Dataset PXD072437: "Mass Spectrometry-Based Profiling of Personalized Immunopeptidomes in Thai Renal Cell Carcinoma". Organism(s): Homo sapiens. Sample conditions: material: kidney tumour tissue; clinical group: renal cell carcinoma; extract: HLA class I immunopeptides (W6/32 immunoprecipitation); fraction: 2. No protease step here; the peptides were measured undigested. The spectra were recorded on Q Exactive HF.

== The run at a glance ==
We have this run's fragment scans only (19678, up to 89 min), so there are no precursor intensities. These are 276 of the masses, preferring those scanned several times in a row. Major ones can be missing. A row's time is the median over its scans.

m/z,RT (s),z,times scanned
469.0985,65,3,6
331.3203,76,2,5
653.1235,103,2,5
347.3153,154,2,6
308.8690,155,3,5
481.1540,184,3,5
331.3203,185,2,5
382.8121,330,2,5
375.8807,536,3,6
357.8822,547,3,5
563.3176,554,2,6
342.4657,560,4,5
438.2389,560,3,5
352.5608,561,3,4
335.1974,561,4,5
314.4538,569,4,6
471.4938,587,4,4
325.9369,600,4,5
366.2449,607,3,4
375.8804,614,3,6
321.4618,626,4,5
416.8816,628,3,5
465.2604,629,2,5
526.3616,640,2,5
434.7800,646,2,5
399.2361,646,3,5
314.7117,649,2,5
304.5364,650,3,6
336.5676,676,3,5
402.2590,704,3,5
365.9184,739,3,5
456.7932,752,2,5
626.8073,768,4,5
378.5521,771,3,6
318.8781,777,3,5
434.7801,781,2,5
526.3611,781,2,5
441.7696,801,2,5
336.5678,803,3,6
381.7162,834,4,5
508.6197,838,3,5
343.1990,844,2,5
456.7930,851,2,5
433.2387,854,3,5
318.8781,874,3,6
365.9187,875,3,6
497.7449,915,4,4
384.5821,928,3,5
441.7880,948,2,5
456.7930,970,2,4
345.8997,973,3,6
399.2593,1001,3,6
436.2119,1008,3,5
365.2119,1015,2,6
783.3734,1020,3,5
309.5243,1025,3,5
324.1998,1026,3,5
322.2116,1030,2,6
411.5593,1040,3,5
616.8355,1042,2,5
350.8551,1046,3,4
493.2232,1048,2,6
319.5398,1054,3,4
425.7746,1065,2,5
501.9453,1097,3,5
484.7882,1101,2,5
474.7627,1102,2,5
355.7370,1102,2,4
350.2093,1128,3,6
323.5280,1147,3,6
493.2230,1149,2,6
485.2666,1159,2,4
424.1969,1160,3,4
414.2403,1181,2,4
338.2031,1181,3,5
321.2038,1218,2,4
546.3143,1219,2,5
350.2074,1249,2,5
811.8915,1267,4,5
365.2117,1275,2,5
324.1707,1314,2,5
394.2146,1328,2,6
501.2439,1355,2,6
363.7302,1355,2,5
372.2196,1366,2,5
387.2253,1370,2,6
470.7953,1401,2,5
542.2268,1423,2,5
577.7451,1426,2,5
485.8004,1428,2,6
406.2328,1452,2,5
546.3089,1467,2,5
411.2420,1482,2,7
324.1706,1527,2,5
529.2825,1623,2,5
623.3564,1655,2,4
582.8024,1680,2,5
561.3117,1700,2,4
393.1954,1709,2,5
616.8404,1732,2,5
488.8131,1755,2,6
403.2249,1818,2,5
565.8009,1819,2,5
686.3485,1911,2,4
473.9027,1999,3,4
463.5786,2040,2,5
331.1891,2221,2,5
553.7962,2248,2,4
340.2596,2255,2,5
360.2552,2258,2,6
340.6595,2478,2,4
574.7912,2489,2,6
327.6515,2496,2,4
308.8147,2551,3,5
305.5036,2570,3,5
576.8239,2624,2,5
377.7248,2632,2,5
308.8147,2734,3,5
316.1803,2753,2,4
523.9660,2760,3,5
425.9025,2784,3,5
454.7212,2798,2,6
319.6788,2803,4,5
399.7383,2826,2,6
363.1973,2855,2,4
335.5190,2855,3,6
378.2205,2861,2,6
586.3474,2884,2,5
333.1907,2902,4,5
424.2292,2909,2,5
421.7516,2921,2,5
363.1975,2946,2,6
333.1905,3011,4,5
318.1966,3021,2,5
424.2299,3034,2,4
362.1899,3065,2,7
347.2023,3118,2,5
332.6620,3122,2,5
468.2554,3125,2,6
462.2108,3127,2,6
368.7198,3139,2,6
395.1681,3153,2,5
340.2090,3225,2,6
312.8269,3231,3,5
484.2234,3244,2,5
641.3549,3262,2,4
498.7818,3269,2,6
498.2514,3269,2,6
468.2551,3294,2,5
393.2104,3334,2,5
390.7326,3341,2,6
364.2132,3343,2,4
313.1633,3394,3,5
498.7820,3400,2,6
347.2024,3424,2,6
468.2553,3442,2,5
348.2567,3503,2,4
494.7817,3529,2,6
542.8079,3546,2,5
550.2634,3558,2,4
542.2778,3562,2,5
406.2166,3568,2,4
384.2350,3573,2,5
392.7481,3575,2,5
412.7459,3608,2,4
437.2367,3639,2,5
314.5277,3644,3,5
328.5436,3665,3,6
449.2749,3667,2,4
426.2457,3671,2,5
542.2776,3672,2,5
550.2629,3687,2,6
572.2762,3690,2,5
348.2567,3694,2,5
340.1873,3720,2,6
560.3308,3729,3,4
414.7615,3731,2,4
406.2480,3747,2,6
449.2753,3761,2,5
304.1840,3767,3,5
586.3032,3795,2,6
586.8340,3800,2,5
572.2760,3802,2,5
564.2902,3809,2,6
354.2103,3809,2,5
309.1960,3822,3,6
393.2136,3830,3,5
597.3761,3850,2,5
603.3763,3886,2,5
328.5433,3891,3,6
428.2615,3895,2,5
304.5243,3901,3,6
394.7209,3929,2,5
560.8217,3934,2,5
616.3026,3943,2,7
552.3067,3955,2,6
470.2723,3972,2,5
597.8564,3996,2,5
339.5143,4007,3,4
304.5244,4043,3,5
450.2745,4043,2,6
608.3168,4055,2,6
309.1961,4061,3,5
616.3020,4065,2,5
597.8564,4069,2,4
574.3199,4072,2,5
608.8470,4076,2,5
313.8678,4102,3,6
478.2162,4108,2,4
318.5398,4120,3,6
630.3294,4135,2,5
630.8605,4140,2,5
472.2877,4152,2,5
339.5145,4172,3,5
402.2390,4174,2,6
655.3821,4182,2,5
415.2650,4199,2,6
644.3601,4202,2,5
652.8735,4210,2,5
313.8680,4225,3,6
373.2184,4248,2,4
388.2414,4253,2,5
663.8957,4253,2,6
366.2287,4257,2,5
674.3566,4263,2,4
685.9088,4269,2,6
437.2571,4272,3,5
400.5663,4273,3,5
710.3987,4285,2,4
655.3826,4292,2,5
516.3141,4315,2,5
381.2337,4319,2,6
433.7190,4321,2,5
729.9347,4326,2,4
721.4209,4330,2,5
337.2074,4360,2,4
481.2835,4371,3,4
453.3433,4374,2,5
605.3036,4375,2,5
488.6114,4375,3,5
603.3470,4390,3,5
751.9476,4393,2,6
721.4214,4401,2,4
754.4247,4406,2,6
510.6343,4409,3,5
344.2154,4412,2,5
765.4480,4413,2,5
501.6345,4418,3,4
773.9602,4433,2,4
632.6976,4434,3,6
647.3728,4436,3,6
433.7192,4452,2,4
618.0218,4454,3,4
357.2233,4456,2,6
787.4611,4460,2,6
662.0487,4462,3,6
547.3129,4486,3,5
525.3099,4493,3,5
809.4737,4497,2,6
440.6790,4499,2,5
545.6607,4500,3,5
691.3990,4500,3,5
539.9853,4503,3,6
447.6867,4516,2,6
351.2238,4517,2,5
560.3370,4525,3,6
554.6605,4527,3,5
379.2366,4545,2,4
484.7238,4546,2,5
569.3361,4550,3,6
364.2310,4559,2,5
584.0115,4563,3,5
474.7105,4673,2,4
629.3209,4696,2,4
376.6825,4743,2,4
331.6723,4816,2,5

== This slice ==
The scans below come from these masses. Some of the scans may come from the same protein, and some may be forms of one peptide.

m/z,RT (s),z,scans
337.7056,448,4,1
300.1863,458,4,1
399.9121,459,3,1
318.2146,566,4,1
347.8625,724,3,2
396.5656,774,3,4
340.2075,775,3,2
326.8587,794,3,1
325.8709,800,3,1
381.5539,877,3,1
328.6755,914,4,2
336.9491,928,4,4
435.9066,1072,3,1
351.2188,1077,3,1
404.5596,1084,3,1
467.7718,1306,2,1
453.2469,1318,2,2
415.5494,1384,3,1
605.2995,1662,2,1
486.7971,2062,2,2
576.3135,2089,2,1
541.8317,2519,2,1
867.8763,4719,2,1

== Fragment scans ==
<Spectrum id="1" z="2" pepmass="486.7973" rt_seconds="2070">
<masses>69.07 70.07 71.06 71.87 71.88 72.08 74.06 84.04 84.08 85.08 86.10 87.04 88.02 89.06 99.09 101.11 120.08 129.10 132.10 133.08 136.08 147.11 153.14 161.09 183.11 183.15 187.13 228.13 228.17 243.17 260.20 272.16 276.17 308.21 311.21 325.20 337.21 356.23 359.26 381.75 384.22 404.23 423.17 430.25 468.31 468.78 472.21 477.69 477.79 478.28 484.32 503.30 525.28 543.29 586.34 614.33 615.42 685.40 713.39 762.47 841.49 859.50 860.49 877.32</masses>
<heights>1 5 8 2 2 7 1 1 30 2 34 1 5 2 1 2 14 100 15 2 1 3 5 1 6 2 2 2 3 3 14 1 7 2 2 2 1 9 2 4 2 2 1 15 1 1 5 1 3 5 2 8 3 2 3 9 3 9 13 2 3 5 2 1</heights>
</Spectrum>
Ion assignments:
* 132.10 = y1
* 260.20 = y2
* 359.26 = y3
* 615.42 = y6
* 308.21 = y6 2+
* 762.47 = y7
* 381.75 = y7 2+
* 543.29 = b5
* 614.33 = b6
* 713.39 = b7
* 841.49 = b8
* 243.17 = y2-NH3
* 525.28 = b5-H2O
* 84.04 = a1
* 183.11 = a2
* 685.40 = a7
* 477.79 = prec-H2O 2+
* 478.28 = prec-NH3 2+
* 228.13 = internal GAV
* 356.23 = internal KGAV
* 404.23 = internal FKGA
* 72.08 = immonium V
* 84.08 = immonium K-NH3
* 86.10 = immonium L/I
* 101.11 = immonium K
* 120.08 = immonium F
Peptide: [Gln->pyro-Glu]-QVFKGAVKI
Assignment confidence: almost certain
Close rivals: none close
Protein: Squalene synthase (FDFT1, P37268)

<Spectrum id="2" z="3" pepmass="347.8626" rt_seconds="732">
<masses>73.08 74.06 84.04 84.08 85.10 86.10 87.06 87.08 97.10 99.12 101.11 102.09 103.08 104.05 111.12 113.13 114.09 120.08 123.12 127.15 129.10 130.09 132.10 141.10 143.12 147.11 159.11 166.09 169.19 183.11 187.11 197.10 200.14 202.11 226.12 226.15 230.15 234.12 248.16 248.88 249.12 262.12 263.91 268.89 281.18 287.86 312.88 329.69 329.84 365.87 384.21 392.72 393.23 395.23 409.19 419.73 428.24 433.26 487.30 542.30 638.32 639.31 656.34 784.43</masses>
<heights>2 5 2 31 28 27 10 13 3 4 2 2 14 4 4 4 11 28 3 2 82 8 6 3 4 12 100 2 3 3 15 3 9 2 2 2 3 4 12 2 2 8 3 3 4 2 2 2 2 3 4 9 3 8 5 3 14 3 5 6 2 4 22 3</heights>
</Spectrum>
Ion assignments:
* 147.11 = y1
* 74.06 = y1 2+
* 248.16 = y2
* 395.23 = y3
* 542.30 = y4
* 656.34 = y5
* 784.43 = y6
* 392.72 = y6 2+
* 428.24 = y7 2+
* 187.11 = b2
* 129.10 = y1-H2O
* 130.09 = y1-NH3
* 639.31 = y5-NH3
* 384.21 = y6-NH3 2+
* 419.73 = y7-NH3 2+
* 159.11 = a2
* 230.15 = a3
* 200.14 = internal AK
* 234.12 = internal NF-CO
* 249.12 = internal FT
* 262.12 = internal NF
* 409.19 = internal NFF
* 84.08 = immonium K-NH3
* 87.06 = immonium N
* 101.11 = immonium K
* 120.08 = immonium F
Peptide: SVAKNFFTK
Assignment confidence: almost certain
Close rivals: none close
Protein: RalBP1-associated Eps domain-containing protein 2 (REPS2, Q8NFH8)

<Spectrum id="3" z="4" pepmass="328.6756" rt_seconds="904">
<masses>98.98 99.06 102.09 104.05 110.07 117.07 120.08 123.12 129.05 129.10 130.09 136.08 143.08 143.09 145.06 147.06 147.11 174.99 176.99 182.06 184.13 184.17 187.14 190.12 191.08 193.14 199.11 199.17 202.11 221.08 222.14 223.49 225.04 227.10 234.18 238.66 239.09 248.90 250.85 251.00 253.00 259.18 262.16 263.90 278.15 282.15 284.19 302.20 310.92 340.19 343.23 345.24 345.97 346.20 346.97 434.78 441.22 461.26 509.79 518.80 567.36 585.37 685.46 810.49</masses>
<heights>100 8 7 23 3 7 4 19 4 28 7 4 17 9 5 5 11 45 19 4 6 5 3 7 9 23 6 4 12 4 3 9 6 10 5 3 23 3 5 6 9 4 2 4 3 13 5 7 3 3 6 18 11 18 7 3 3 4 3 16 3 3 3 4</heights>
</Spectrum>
Ion assignments:
* 147.11 = y1
* 278.15 = y2
* 441.22 = y3
* 810.49 = y6
* 518.80 = y8 2+
* 346.20 = y8 3+
* 145.06 = b2
* 129.10 = y1-H2O
* 130.09 = y1-NH3
* 461.26 = y7-H2O 2+
* 509.79 = y8-H2O 2+
* 117.07 = a2
* 104.05 = immonium M
* 136.08 = immonium Y
Peptide: GSMPELKKYMK
Assignment confidence: almost certain
Close rivals: none close
Protein: Leucine--tRNA ligase, cytoplasmic (LARS1, Q9P2J5)

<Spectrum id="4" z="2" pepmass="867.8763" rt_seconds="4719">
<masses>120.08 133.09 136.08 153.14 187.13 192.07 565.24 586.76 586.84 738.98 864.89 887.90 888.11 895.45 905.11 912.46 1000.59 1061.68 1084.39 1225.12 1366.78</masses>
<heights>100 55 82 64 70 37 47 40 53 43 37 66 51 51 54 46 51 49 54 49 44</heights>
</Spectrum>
Ion assignments: -
Peptide: unassigned

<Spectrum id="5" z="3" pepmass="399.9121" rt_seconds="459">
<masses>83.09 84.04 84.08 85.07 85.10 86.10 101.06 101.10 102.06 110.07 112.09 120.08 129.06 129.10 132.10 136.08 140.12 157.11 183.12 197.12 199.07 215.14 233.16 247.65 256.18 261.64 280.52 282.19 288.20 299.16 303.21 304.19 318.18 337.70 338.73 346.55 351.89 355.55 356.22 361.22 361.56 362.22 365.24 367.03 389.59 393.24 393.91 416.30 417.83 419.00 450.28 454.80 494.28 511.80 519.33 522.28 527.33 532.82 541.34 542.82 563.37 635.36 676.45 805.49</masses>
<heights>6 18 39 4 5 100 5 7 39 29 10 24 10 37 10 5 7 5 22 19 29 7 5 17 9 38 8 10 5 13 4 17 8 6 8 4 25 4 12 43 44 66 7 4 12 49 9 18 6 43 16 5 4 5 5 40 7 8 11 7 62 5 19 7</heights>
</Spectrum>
Ion assignments:
* 132.10 = y1
* 288.20 = y2
* 416.30 = y3
* 563.37 = y4
* 282.19 = y4 2+
* 676.45 = y5
* 338.73 = y5 2+
* 805.49 = y6
* 256.18 = b2
* 393.24 = b3
* 197.12 = b3 2+
* 522.28 = b4
* 261.64 = b4 2+
* 635.36 = b5
* 318.18 = b5 2+
* 365.24 = a3
* 494.28 = a4
* 393.91 = prec-H2O 3+
* 84.04 = immonium E-H2O
* 84.08 = immonium K-NH3
* 86.10 = immonium L/I
* 102.06 = immonium E
* 110.07 = immonium H
* 112.09 = immonium R-NH3
* 120.08 = immonium F
Peptide: RVHEIFKRI
Assignment confidence: almost certain
Close rivals: none close
Protein: DNA-directed RNA polymerase II subunit RPB1 (POLR2A, P24928)

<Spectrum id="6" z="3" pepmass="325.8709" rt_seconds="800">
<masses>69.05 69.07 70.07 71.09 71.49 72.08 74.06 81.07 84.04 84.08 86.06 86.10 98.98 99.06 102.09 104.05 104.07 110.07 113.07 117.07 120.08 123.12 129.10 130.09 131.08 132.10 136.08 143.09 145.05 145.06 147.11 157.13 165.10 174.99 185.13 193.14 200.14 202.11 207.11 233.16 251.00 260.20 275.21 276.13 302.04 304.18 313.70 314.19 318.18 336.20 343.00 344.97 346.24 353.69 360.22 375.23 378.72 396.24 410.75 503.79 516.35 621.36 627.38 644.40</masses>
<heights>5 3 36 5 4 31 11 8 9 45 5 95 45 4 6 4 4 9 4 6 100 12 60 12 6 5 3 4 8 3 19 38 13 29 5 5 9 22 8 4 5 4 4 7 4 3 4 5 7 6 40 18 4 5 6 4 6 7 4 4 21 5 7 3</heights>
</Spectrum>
Ion assignments:
* 147.11 = y1
* 74.06 = y1 2+
* 275.21 = y2
* 346.24 = y3
* 516.35 = y5
* 644.40 = y6
* 396.24 = y7 2+
* 185.13 = b2
* 129.10 = y1-H2O
* 130.09 = y1-NH3
* 627.38 = y6-NH3
* 314.19 = y6-NH3 2+
* 157.13 = a2
* 84.04 = immonium Q-NH3
* 84.08 = immonium K-NH3
* 86.10 = immonium L/I
* 120.08 = immonium F
Peptide: ALFQGIAKK
Assignment confidence: almost certain
Close rivals: none close
Protein: Peptidylprolyl isomerase domain and WD repeat-containing protein 1 (PPWD1, Q96BP3)

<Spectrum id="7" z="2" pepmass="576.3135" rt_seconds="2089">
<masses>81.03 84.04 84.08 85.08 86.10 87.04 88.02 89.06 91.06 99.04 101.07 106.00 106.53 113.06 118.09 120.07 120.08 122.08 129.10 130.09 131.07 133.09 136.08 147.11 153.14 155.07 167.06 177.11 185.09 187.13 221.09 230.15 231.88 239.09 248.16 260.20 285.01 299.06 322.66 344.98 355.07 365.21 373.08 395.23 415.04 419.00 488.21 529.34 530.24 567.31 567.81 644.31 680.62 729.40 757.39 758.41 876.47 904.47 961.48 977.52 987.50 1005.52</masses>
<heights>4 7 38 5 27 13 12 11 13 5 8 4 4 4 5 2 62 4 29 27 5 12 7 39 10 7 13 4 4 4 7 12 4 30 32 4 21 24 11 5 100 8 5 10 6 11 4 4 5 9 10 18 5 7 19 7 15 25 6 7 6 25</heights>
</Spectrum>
Ion assignments:
* 147.11 = y1
* 248.16 = y2
* 395.23 = y3
* 488.21 = b4
* 644.31 = b5
* 322.66 = b5 2+
* 757.39 = b6
* 904.47 = b7
* 1005.52 = b8
* 129.10 = y1-H2O
* 130.09 = y1-NH3
* 230.15 = y2-H2O
* 987.50 = b8-H2O
* 84.04 = a1
* 185.09 = a2
* 729.40 = a6
* 876.47 = a7
* 977.52 = a8
* 567.31 = prec-H2O 2+
* 567.81 = prec-NH3 2+
* 84.08 = immonium K-NH3
* 86.10 = immonium L/I
* 101.07 = immonium Q
* 120.08 = immonium F
Peptide: [Gln->pyro-Glu]-QTFQRIFTK
Assignment confidence: almost certain
Close rivals: none close
Protein: Protein transport protein Sec23B (SEC23B, Q15437)

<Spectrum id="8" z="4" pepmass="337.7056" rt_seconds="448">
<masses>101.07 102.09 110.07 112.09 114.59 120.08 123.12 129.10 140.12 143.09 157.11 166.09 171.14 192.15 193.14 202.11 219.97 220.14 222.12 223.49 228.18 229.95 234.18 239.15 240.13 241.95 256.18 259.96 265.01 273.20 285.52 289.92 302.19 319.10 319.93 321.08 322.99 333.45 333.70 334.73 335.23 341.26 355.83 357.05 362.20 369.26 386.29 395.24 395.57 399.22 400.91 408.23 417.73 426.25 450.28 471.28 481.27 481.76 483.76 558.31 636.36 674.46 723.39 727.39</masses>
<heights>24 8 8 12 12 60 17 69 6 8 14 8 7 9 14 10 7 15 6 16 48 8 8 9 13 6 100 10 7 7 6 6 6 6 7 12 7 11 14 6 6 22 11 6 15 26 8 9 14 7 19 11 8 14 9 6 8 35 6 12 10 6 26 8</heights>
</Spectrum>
Ion assignments:
* 166.09 = y1
* 450.28 = y3
* 636.36 = y4
* 723.39 = y5
* 362.20 = y5 2+
* 426.25 = y6 2+
* 256.18 = b2
* 369.26 = b3
* 417.73 = y6-NH3 2+
* 481.27 = y7-H2O 2+
* 481.76 = y7-NH3 2+
* 239.15 = b2-NH3
* 120.08 = b2-NH3 2+
* 228.18 = a2
* 341.26 = a3
* 333.45 = prec-NH3 4+
* 471.28 = internal WRK
* 558.31 = internal KSWR
* 101.07 = immonium Q
* 112.09 = immonium R-NH3
* 333.70 = prec-NH3 4+ isotope
Peptide: RVIQKSWRKF
Assignment confidence: almost certain
Close rivals: none close
Protein: Unconventional myosin-Ie (MYO1E, Q12965)

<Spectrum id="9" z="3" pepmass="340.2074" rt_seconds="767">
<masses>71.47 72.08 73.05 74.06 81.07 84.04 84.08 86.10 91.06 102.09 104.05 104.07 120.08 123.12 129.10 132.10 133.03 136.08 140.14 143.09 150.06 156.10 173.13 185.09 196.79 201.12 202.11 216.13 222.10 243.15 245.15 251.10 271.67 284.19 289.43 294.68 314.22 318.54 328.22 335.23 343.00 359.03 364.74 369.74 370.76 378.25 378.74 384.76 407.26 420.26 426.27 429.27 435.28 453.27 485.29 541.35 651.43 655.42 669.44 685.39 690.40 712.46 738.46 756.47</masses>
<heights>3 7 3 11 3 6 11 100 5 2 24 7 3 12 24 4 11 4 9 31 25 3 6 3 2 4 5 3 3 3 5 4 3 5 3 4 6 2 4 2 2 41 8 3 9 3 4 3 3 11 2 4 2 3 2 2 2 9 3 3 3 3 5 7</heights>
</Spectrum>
Ion assignments:
* 150.06 = y1
* 251.10 = y2
* 690.40 = y6
* 453.27 = y8 2+
* 201.12 = b2
* 271.67 = b5 2+
* 655.42 = b6
* 328.22 = b6 2+
* 384.76 = b7 2+
* 435.28 = b8 2+
* 426.27 = b8-H2O 2+
* 173.13 = a2
* 74.06 = immonium T
* 84.08 = immonium K-NH3
* 86.10 = immonium L/I
* 104.05 = immonium M
Peptide: ISKGRILTM
Assignment confidence: almost certain
Close rivals: none close
Protein: Stabilin-1 (STAB1, Q9NY15)

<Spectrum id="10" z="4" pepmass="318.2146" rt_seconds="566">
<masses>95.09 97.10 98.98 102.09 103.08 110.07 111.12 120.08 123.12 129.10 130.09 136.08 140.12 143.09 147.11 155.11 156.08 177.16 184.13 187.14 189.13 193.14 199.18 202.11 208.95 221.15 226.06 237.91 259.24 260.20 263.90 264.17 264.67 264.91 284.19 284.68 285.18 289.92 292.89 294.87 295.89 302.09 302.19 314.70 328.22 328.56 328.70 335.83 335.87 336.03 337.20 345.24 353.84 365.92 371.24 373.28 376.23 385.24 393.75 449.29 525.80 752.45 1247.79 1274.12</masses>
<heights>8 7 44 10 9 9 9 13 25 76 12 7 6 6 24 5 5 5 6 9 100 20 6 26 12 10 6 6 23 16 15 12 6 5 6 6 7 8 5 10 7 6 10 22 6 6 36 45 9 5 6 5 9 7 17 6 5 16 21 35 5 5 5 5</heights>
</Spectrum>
Ion assignments:
* 147.11 = y1
* 260.20 = y2
* 373.28 = y3
* 187.14 = y3 2+
* 371.24 = b3
* 264.17 = b4 2+
* 328.70 = b5 2+
* 385.24 = b6 2+
* 449.29 = b7 2+
* 129.10 = y1-H2O
* 130.09 = y1-NH3
* 376.23 = b6-H2O 2+
Peptide: RTLRELKILK
Assignment confidence: almost certain
Close rivals: none close
Protein: Mitogen-activated protein kinase 7 (MAPK7, Q13164)

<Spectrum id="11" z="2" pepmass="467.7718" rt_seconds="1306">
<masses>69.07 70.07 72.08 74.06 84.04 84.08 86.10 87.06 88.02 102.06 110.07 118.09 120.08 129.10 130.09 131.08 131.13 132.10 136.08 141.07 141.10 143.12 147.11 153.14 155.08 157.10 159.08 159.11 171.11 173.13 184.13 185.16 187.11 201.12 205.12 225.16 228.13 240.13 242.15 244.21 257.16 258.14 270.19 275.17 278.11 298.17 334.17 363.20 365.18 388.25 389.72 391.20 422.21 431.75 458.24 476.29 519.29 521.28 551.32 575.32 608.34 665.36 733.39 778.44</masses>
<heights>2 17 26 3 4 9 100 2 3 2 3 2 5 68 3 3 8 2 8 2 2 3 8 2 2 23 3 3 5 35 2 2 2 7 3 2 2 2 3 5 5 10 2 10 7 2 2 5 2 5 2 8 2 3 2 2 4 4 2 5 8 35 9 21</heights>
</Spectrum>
Ion assignments:
* 147.11 = y1
* 275.17 = y2
* 388.25 = y3
* 551.32 = y4
* 608.34 = y5
* 665.36 = y6
* 778.44 = y7
* 389.72 = y7 2+
* 157.10 = b2
* 130.09 = y1-NH3
* 257.16 = y2-H2O
* 258.14 = y2-NH3
* 129.10 = a2
* 143.12 = internal LG-CO
* 171.11 = internal LG
* 228.13 = internal LGG
* 242.15 = internal IQ
* 278.11 = internal GGY
* 334.17 = internal GYI
* 391.20 = internal LGGY
* 72.08 = immonium V
* 84.04 = immonium Q-NH3
* 84.08 = immonium K-NH3
* 86.10 = immonium L/I
* 136.08 = immonium Y
Peptide: GVLGGYIQK
Assignment confidence: almost certain
Close rivals: none close
Protein: Retinoblastoma-associated protein (RB1, P06400)

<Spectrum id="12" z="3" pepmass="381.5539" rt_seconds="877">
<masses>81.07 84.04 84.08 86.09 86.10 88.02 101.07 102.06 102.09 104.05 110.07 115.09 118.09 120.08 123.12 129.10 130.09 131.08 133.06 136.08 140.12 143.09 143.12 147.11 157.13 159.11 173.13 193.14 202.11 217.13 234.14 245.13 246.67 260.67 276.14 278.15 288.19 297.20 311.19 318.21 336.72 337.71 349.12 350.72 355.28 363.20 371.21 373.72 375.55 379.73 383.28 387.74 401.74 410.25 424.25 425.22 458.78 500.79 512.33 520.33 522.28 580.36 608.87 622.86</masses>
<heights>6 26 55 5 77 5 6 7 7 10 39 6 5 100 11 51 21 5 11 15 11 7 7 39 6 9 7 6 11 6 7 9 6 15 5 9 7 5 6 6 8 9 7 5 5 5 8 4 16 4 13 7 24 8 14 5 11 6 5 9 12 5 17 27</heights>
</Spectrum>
Ion assignments:
* 147.11 = y1
* 278.15 = y2
* 425.22 = y3
* 522.28 = y4
* 383.28 = b3
* 520.33 = b4
* 260.67 = b4 2+
* 311.19 = b5 2+
* 129.10 = y1-H2O
* 130.09 = y1-NH3
* 350.72 = b6-H2O 2+
* 424.25 = b7-H2O 2+
* 355.28 = a3
* 375.55 = prec-H2O 3+
* 217.13 = internal PF-CO
* 245.13 = internal PF
* 84.08 = immonium K-NH3
* 86.10 = immonium L/I
* 104.05 = immonium M
* 110.07 = immonium H
* 120.08 = immonium F
Peptide: RIIHTPFMK
Assignment confidence: almost certain
Close rivals: none close
Protein: Short transient receptor potential channel 1 (TRPC1, P48995)

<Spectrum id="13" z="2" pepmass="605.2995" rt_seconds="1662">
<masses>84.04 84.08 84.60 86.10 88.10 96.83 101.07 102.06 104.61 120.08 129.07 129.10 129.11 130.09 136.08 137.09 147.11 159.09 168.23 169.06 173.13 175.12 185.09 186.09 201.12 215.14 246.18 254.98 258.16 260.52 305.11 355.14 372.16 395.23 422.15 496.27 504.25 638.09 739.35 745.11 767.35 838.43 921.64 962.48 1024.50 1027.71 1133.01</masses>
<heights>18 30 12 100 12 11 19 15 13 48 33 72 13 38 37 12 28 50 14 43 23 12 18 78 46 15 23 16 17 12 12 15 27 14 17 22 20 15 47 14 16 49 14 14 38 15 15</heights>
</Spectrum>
Ion assignments:
* 147.11 = y1
* 395.23 = y3
* 496.27 = y4
* 739.35 = y7
* 838.43 = y8
* 1024.50 = y9
* 186.09 = b2
* 372.16 = b3
* 129.10 = y1-H2O
* 130.09 = y1-NH3
* 504.25 = y9-NH3 2+
* 169.06 = b2-NH3
* 355.14 = b3-NH3
* 129.07 = internal GA
* 84.04 = immonium Q-NH3
* 84.08 = immonium K-NH3
* 101.07 = immonium Q
* 120.08 = immonium F
* 159.09 = immonium W
Peptide: GQWVDGATFTK
Assignment confidence: almost certain
Close rivals: none close
Protein: C-type lectin domain family 2 member B (CLEC2B, Q92478)

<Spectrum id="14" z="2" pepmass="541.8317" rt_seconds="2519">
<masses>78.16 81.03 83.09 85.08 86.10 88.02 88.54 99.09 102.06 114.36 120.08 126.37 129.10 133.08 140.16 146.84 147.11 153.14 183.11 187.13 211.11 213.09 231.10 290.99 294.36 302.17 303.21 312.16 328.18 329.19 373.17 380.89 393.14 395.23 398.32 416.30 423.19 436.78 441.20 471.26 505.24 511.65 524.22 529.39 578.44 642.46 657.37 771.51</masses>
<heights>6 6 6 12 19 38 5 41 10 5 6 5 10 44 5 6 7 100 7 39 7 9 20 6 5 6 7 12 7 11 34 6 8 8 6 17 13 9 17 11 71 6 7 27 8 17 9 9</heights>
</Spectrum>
Ion assignments:
* 147.11 = y1
* 303.21 = y2
* 416.30 = y3
* 529.39 = y4
* 642.46 = y5
* 771.51 = y6
* 436.78 = y7 2+
* 211.11 = b2
* 312.16 = b3
* 441.20 = b4
* 129.10 = y1-H2O
* 423.19 = b4-H2O
* 183.11 = a2
* 86.10 = immonium L/I
* 102.06 = immonium E
Peptide: [Gln->pyro-Glu]-QVTELLLRK
Assignment confidence: almost certain
Close rivals: none close
Protein: Poly [ADP-ribose] polymerase tankyrase-1 (TNKS, O95271)

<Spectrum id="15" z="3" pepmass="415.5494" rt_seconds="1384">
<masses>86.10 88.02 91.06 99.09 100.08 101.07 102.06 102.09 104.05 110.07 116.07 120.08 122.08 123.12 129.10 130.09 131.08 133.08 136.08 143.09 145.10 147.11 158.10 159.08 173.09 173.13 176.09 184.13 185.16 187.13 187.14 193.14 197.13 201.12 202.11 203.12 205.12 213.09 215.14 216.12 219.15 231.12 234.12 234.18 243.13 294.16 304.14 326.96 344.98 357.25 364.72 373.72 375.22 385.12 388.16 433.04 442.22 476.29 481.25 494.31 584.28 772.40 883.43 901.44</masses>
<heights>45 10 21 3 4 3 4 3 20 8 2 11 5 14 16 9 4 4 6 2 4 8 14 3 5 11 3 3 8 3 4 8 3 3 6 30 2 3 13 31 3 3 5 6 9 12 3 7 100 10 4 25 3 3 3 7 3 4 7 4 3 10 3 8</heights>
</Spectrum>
Ion assignments:
* 147.11 = y1
* 357.25 = y3
* 494.31 = y4
* 772.40 = y6
* 901.44 = y7
* 231.12 = b2
* 129.10 = y1-H2O
* 130.09 = y1-NH3
* 476.29 = y4-H2O
* 883.43 = y7-H2O
* 442.22 = y7-H2O 2+
* 203.12 = a2
* 86.10 = immonium L/I
* 102.06 = immonium E
* 104.05 = immonium M
* 110.07 = immonium H
* 136.08 = immonium Y
Peptide: MVLEYDHPLK
Assignment confidence: almost certain
Close rivals: none close
Protein: Nck-associated protein 1-like (NCKAP1L, P55160)

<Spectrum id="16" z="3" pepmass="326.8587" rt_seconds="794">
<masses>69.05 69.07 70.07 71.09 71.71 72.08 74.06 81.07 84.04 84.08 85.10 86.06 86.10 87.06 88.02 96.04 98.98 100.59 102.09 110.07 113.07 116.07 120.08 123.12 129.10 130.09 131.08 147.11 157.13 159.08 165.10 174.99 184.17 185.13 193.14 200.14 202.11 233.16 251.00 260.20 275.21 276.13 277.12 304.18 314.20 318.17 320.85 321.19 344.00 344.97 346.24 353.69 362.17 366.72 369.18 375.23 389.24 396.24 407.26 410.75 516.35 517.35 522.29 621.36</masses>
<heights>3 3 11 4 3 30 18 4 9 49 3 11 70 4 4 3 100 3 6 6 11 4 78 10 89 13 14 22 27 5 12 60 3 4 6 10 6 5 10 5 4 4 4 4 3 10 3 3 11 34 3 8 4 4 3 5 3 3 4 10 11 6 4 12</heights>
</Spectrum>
Ion assignments:
* 147.11 = y1
* 74.06 = y1 2+
* 260.20 = y2
* 407.26 = y3
* 522.29 = y4
* 621.36 = y5
* 375.23 = y6 2+
* 410.75 = y7 2+
* 159.08 = b2
* 129.10 = y1-H2O
* 130.09 = y1-NH3
* 366.72 = y6-NH3 2+
* 131.08 = a2
* 320.85 = prec-H2O 3+
* 362.17 = internal VDF
* 72.08 = immonium V
* 84.08 = immonium K-NH3
* 86.10 = immonium L/I
* 120.08 = immonium F
* 321.19 = prec-H2O 3+ isotope
Peptide: GTAKVDFLK
Assignment confidence: almost certain
Close rivals: none close
Protein: Leucine--tRNA ligase, cytoplasmic (LARS1, Q9P2J5)

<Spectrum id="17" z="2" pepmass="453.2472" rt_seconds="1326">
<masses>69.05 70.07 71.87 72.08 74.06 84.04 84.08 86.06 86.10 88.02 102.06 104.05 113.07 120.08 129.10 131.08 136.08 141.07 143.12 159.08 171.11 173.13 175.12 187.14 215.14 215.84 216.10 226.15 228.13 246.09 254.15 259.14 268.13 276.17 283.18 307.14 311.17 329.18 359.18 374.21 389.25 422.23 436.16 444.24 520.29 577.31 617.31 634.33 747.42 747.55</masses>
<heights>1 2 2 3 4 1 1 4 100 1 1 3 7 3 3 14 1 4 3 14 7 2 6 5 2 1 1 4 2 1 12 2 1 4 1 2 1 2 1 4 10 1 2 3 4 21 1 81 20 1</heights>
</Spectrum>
Ion assignments:
* 175.12 = y1
* 276.17 = y2
* 389.25 = y3
* 520.29 = y4
* 577.31 = y5
* 634.33 = y6
* 747.42 = y7
* 374.21 = y7 2+
* 159.08 = b2
* 329.18 = b4
* 259.14 = y2-NH3
* 617.31 = y6-NH3
* 141.07 = b2-H2O
* 254.15 = b3-H2O
* 311.17 = b4-H2O
* 131.08 = a2
* 444.24 = prec-H2O 2+
* 143.12 = internal LG-CO
* 171.11 = internal LG
* 187.14 = internal TL-CO
* 215.14 = internal TL
* 228.13 = internal LGG
* 246.09 = internal GGM
* 359.18 = internal LGGM
* 74.06 = immonium T
* 86.10 = immonium L/I
* 104.05 = immonium M
Peptide: GTLGGMLTR
Assignment confidence: almost certain
Close rivals: none close
Protein: Proteasome subunit beta type-9 (PSMB9, P28065)

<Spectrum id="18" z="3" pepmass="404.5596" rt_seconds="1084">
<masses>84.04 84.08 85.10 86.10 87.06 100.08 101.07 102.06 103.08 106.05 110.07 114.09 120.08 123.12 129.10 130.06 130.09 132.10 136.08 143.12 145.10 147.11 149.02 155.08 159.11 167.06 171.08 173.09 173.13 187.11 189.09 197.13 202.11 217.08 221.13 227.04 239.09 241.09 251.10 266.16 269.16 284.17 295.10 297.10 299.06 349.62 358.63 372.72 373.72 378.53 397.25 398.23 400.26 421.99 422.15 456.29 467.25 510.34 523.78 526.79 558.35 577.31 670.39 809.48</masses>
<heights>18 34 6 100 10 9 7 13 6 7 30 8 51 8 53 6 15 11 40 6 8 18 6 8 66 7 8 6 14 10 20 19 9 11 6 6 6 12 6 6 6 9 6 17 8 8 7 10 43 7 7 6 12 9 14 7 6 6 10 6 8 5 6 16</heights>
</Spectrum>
Ion assignments:
* 147.11 = y1
* 284.17 = y2
* 397.25 = y3
* 510.34 = y4
* 809.48 = y7
* 187.11 = b2
* 129.10 = y1-H2O
* 130.09 = y1-NH3
* 266.16 = y2-H2O
* 159.11 = a2
* 84.04 = immonium E-H2O
* 84.08 = immonium K-NH3
* 86.10 = immonium L/I
* 102.06 = immonium E
* 110.07 = immonium H
Peptide: SVSEGELILHK
Assignment confidence: almost certain
Close rivals: none close
Protein: FAST kinase domain-containing protein 5, mitochondrial (FASTKD5, Q7L8L6)

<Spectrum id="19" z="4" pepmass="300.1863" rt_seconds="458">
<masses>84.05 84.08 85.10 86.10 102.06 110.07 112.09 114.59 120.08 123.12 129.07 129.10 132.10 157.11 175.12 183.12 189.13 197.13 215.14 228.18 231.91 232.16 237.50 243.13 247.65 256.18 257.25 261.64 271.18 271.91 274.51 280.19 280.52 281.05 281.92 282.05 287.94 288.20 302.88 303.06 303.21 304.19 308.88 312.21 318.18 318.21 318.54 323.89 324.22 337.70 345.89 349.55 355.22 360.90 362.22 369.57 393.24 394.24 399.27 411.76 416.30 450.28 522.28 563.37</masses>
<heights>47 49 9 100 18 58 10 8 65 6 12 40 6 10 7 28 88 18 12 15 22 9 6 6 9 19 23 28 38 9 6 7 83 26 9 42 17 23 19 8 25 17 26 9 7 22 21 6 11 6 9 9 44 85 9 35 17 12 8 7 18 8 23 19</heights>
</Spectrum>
Same neutral mass as scan 5, in a different charge state and at about the same time. The peaks in common include scan 5's b3, b4, b4 2+, b5 2+, y1, y2, y3 and y4.
Ion assignments:
* 132.10 = y1
* 288.20 = y2
* 416.30 = y3
* 563.37 = y4
* 256.18 = b2
* 393.24 = b3
* 522.28 = b4
* 261.64 = b4 2+
* 318.18 = b5 2+
* 399.27 = y3-NH3
* 394.24 = y6-H2O 2+
* 228.18 = a2
* 84.05 = immonium E-H2O
* 84.08 = immonium K-NH3
* 86.10 = immonium L/I
* 102.06 = immonium E
* 110.07 = immonium H
* 112.09 = immonium R-NH3
* 120.08 = immonium F
Peptide: RVHEIFKRI
Assignment confidence: almost certain
Close rivals: none close
Protein: DNA-directed RNA polymerase II subunit RPB1 (POLR2A, P24928)

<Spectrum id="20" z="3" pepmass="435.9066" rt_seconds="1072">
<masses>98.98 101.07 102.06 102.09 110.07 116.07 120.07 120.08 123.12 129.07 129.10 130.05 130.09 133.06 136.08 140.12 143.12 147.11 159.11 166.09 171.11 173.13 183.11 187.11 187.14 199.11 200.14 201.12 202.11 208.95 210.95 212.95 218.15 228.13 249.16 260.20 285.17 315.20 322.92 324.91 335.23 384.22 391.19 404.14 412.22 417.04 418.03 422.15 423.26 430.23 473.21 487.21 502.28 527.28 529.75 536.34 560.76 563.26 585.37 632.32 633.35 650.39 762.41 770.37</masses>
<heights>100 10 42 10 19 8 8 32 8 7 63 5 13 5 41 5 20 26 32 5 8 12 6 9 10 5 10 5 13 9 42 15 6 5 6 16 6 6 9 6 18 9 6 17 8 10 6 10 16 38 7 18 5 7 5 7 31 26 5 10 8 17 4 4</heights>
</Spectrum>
Ion assignments:
* 147.11 = y1
* 260.20 = y2
* 423.26 = y3
* 536.34 = y4
* 650.39 = y5
* 315.20 = b3
* 430.23 = b4
* 527.28 = b5
* 770.37 = b7
* 129.10 = y1-H2O
* 130.09 = y1-NH3
* 762.41 = y6-NH3
* 412.22 = b4-H2O
* 102.06 = immonium E
* 136.08 = immonium Y
Peptide: KVSDPENLYLK
Assignment confidence: almost certain
Close rivals: none close
Protein: Nuclear factor interleukin-3-regulated protein (NFIL3, Q16649)

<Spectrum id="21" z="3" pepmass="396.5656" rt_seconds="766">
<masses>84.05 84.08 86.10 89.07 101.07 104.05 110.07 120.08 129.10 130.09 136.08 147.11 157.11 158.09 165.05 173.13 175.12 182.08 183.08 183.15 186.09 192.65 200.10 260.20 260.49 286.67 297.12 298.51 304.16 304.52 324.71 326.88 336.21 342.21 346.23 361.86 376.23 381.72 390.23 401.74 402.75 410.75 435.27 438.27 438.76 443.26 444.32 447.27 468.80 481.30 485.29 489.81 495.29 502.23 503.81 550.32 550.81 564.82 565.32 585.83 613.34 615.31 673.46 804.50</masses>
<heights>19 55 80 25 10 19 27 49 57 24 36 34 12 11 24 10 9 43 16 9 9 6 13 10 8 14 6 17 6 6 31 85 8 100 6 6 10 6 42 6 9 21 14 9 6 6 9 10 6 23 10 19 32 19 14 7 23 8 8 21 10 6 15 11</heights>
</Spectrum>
Ion assignments:
* 182.08 = y1
* 157.11 = b2 2+
* 447.27 = b7 2+
* 503.81 = b8 2+
* 324.71 = b5-NH3 2+
* 390.23 = b6-NH3 2+
* 438.76 = b7-NH3 2+
* 495.29 = b8-NH3 2+
* 86.10 = immonium L/I
* 104.05 = immonium M
* 136.08 = immonium Y
Peptide: RRVPRMPIY
Assignment confidence: highly likely
Close rivals: none close
Protein: Paladin (PALD1, Q9ULE6)

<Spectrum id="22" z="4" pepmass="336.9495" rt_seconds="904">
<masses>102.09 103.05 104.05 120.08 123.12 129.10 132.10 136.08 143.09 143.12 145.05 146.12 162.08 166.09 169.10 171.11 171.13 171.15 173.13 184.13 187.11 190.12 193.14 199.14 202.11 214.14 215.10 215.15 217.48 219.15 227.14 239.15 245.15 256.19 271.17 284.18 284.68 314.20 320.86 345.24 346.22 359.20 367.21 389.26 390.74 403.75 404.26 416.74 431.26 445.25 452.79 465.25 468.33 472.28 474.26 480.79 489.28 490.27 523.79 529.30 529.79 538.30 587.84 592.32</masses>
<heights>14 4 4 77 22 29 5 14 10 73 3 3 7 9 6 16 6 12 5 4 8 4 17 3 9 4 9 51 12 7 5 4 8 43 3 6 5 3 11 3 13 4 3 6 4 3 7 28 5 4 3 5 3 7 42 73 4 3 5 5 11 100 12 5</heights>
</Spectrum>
Ion assignments:
* 404.26 = y3
* 592.32 = y5
* 431.26 = y7 2+
* 480.79 = y8 2+
* 320.86 = y8 3+
* 538.30 = y9 2+
* 359.20 = y9 3+
* 587.84 = y10 2+
* 171.11 = b2
* 129.10 = y1-H2O
* 472.28 = y8-NH3 2+
* 529.30 = y9-H2O 2+
* 529.79 = y9-NH3 2+
* 143.12 = a2
* 104.05 = immonium M
Peptide: AVVDVRIGMTRK
Assignment confidence: almost certain
Close rivals: none close
Protein: Nucleolin (NCL, P19338)

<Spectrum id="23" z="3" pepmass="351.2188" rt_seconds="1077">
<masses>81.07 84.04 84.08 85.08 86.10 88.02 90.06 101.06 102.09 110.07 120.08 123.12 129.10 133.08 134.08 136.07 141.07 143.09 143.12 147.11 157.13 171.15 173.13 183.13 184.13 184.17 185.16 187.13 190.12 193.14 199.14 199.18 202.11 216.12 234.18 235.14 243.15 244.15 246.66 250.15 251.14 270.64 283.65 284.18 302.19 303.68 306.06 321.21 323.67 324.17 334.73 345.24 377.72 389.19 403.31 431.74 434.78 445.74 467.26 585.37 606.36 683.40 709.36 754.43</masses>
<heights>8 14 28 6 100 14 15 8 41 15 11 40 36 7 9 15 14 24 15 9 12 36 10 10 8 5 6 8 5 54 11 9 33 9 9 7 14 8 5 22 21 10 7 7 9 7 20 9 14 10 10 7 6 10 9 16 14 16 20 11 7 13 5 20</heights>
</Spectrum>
Ion assignments:
* 147.11 = y1
* 683.40 = y5
* 754.43 = y6
* 377.72 = y6 2+
* 199.14 = b2
* 129.10 = y1-H2O
* 171.15 = a2
* 84.08 = immonium K-NH3
Peptide: VVVAWRPPK
Assignment confidence: highly likely
Close rivals: none close
Protein: Leucine-rich repeat LGI family member 4 (LGI4, Q8N135)

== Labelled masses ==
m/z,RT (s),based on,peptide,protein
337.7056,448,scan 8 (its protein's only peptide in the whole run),RVIQKSWRKF,MYO1E (rests on one peptide)
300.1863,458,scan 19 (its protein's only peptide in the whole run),RVHEIFKRI,POLR2A (rests on one peptide)
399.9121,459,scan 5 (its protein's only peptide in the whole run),RVHEIFKRI,POLR2A (rests on one peptide)
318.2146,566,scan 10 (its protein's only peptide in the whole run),RTLRELKILK,MAPK7 (rests on one peptide)
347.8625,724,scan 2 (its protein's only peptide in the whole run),SVAKNFFTK,REPS2 (rests on one peptide)
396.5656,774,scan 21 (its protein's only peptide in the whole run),RRVPRMPIY,PALD1 (rests on one peptide)
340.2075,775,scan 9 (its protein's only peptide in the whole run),ISKGRILTM,STAB1 (rests on one peptide)
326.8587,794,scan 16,GTAKVDFLK,LARS1
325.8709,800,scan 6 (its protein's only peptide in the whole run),ALFQGIAKK,PPWD1 (rests on one peptide)
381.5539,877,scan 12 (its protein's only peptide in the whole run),RIIHTPFMK,TRPC1 (rests on one peptide)
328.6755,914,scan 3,GSMPELKKYMK,LARS1
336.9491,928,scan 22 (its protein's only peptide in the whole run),AVVDVRIGMTRK,NCL (rests on one peptide)
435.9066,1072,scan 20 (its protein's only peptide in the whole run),KVSDPENLYLK,NFIL3 (rests on one peptide)
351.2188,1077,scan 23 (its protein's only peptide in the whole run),VVVAWRPPK,LGI4 (rests on one peptide)
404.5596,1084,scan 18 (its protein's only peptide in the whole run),SVSEGELILHK,FASTKD5 (rests on one peptide)
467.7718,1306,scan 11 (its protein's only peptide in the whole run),GVLGGYIQK,RB1 (rests on one peptide)
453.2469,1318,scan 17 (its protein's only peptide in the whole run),GTLGGMLTR,PSMB9 (rests on one peptide)
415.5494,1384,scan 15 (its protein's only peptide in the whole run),MVLEYDHPLK,NCKAP1L (rests on one peptide)
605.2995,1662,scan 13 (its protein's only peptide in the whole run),GQWVDGATFTK,CLEC2B (rests on one peptide)
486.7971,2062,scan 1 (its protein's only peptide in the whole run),[Gln->pyro-Glu]-QVFKGAVKI,FDFT1 (rests on one peptide)
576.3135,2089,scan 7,[Gln->pyro-Glu]-QTFQRIFTK,SEC23B
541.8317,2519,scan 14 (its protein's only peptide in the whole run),[Gln->pyro-Glu]-QVTELLLRK,TNKS (rests on one peptide)
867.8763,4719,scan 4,no label,-

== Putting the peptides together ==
- Scans 3 and 16: 2 peptides of Leucine--tRNA ligase, cytoplasmic (LARS1, Q9P2J5). These scans cover residues 6-14 and 977-987 of its 1176 residues.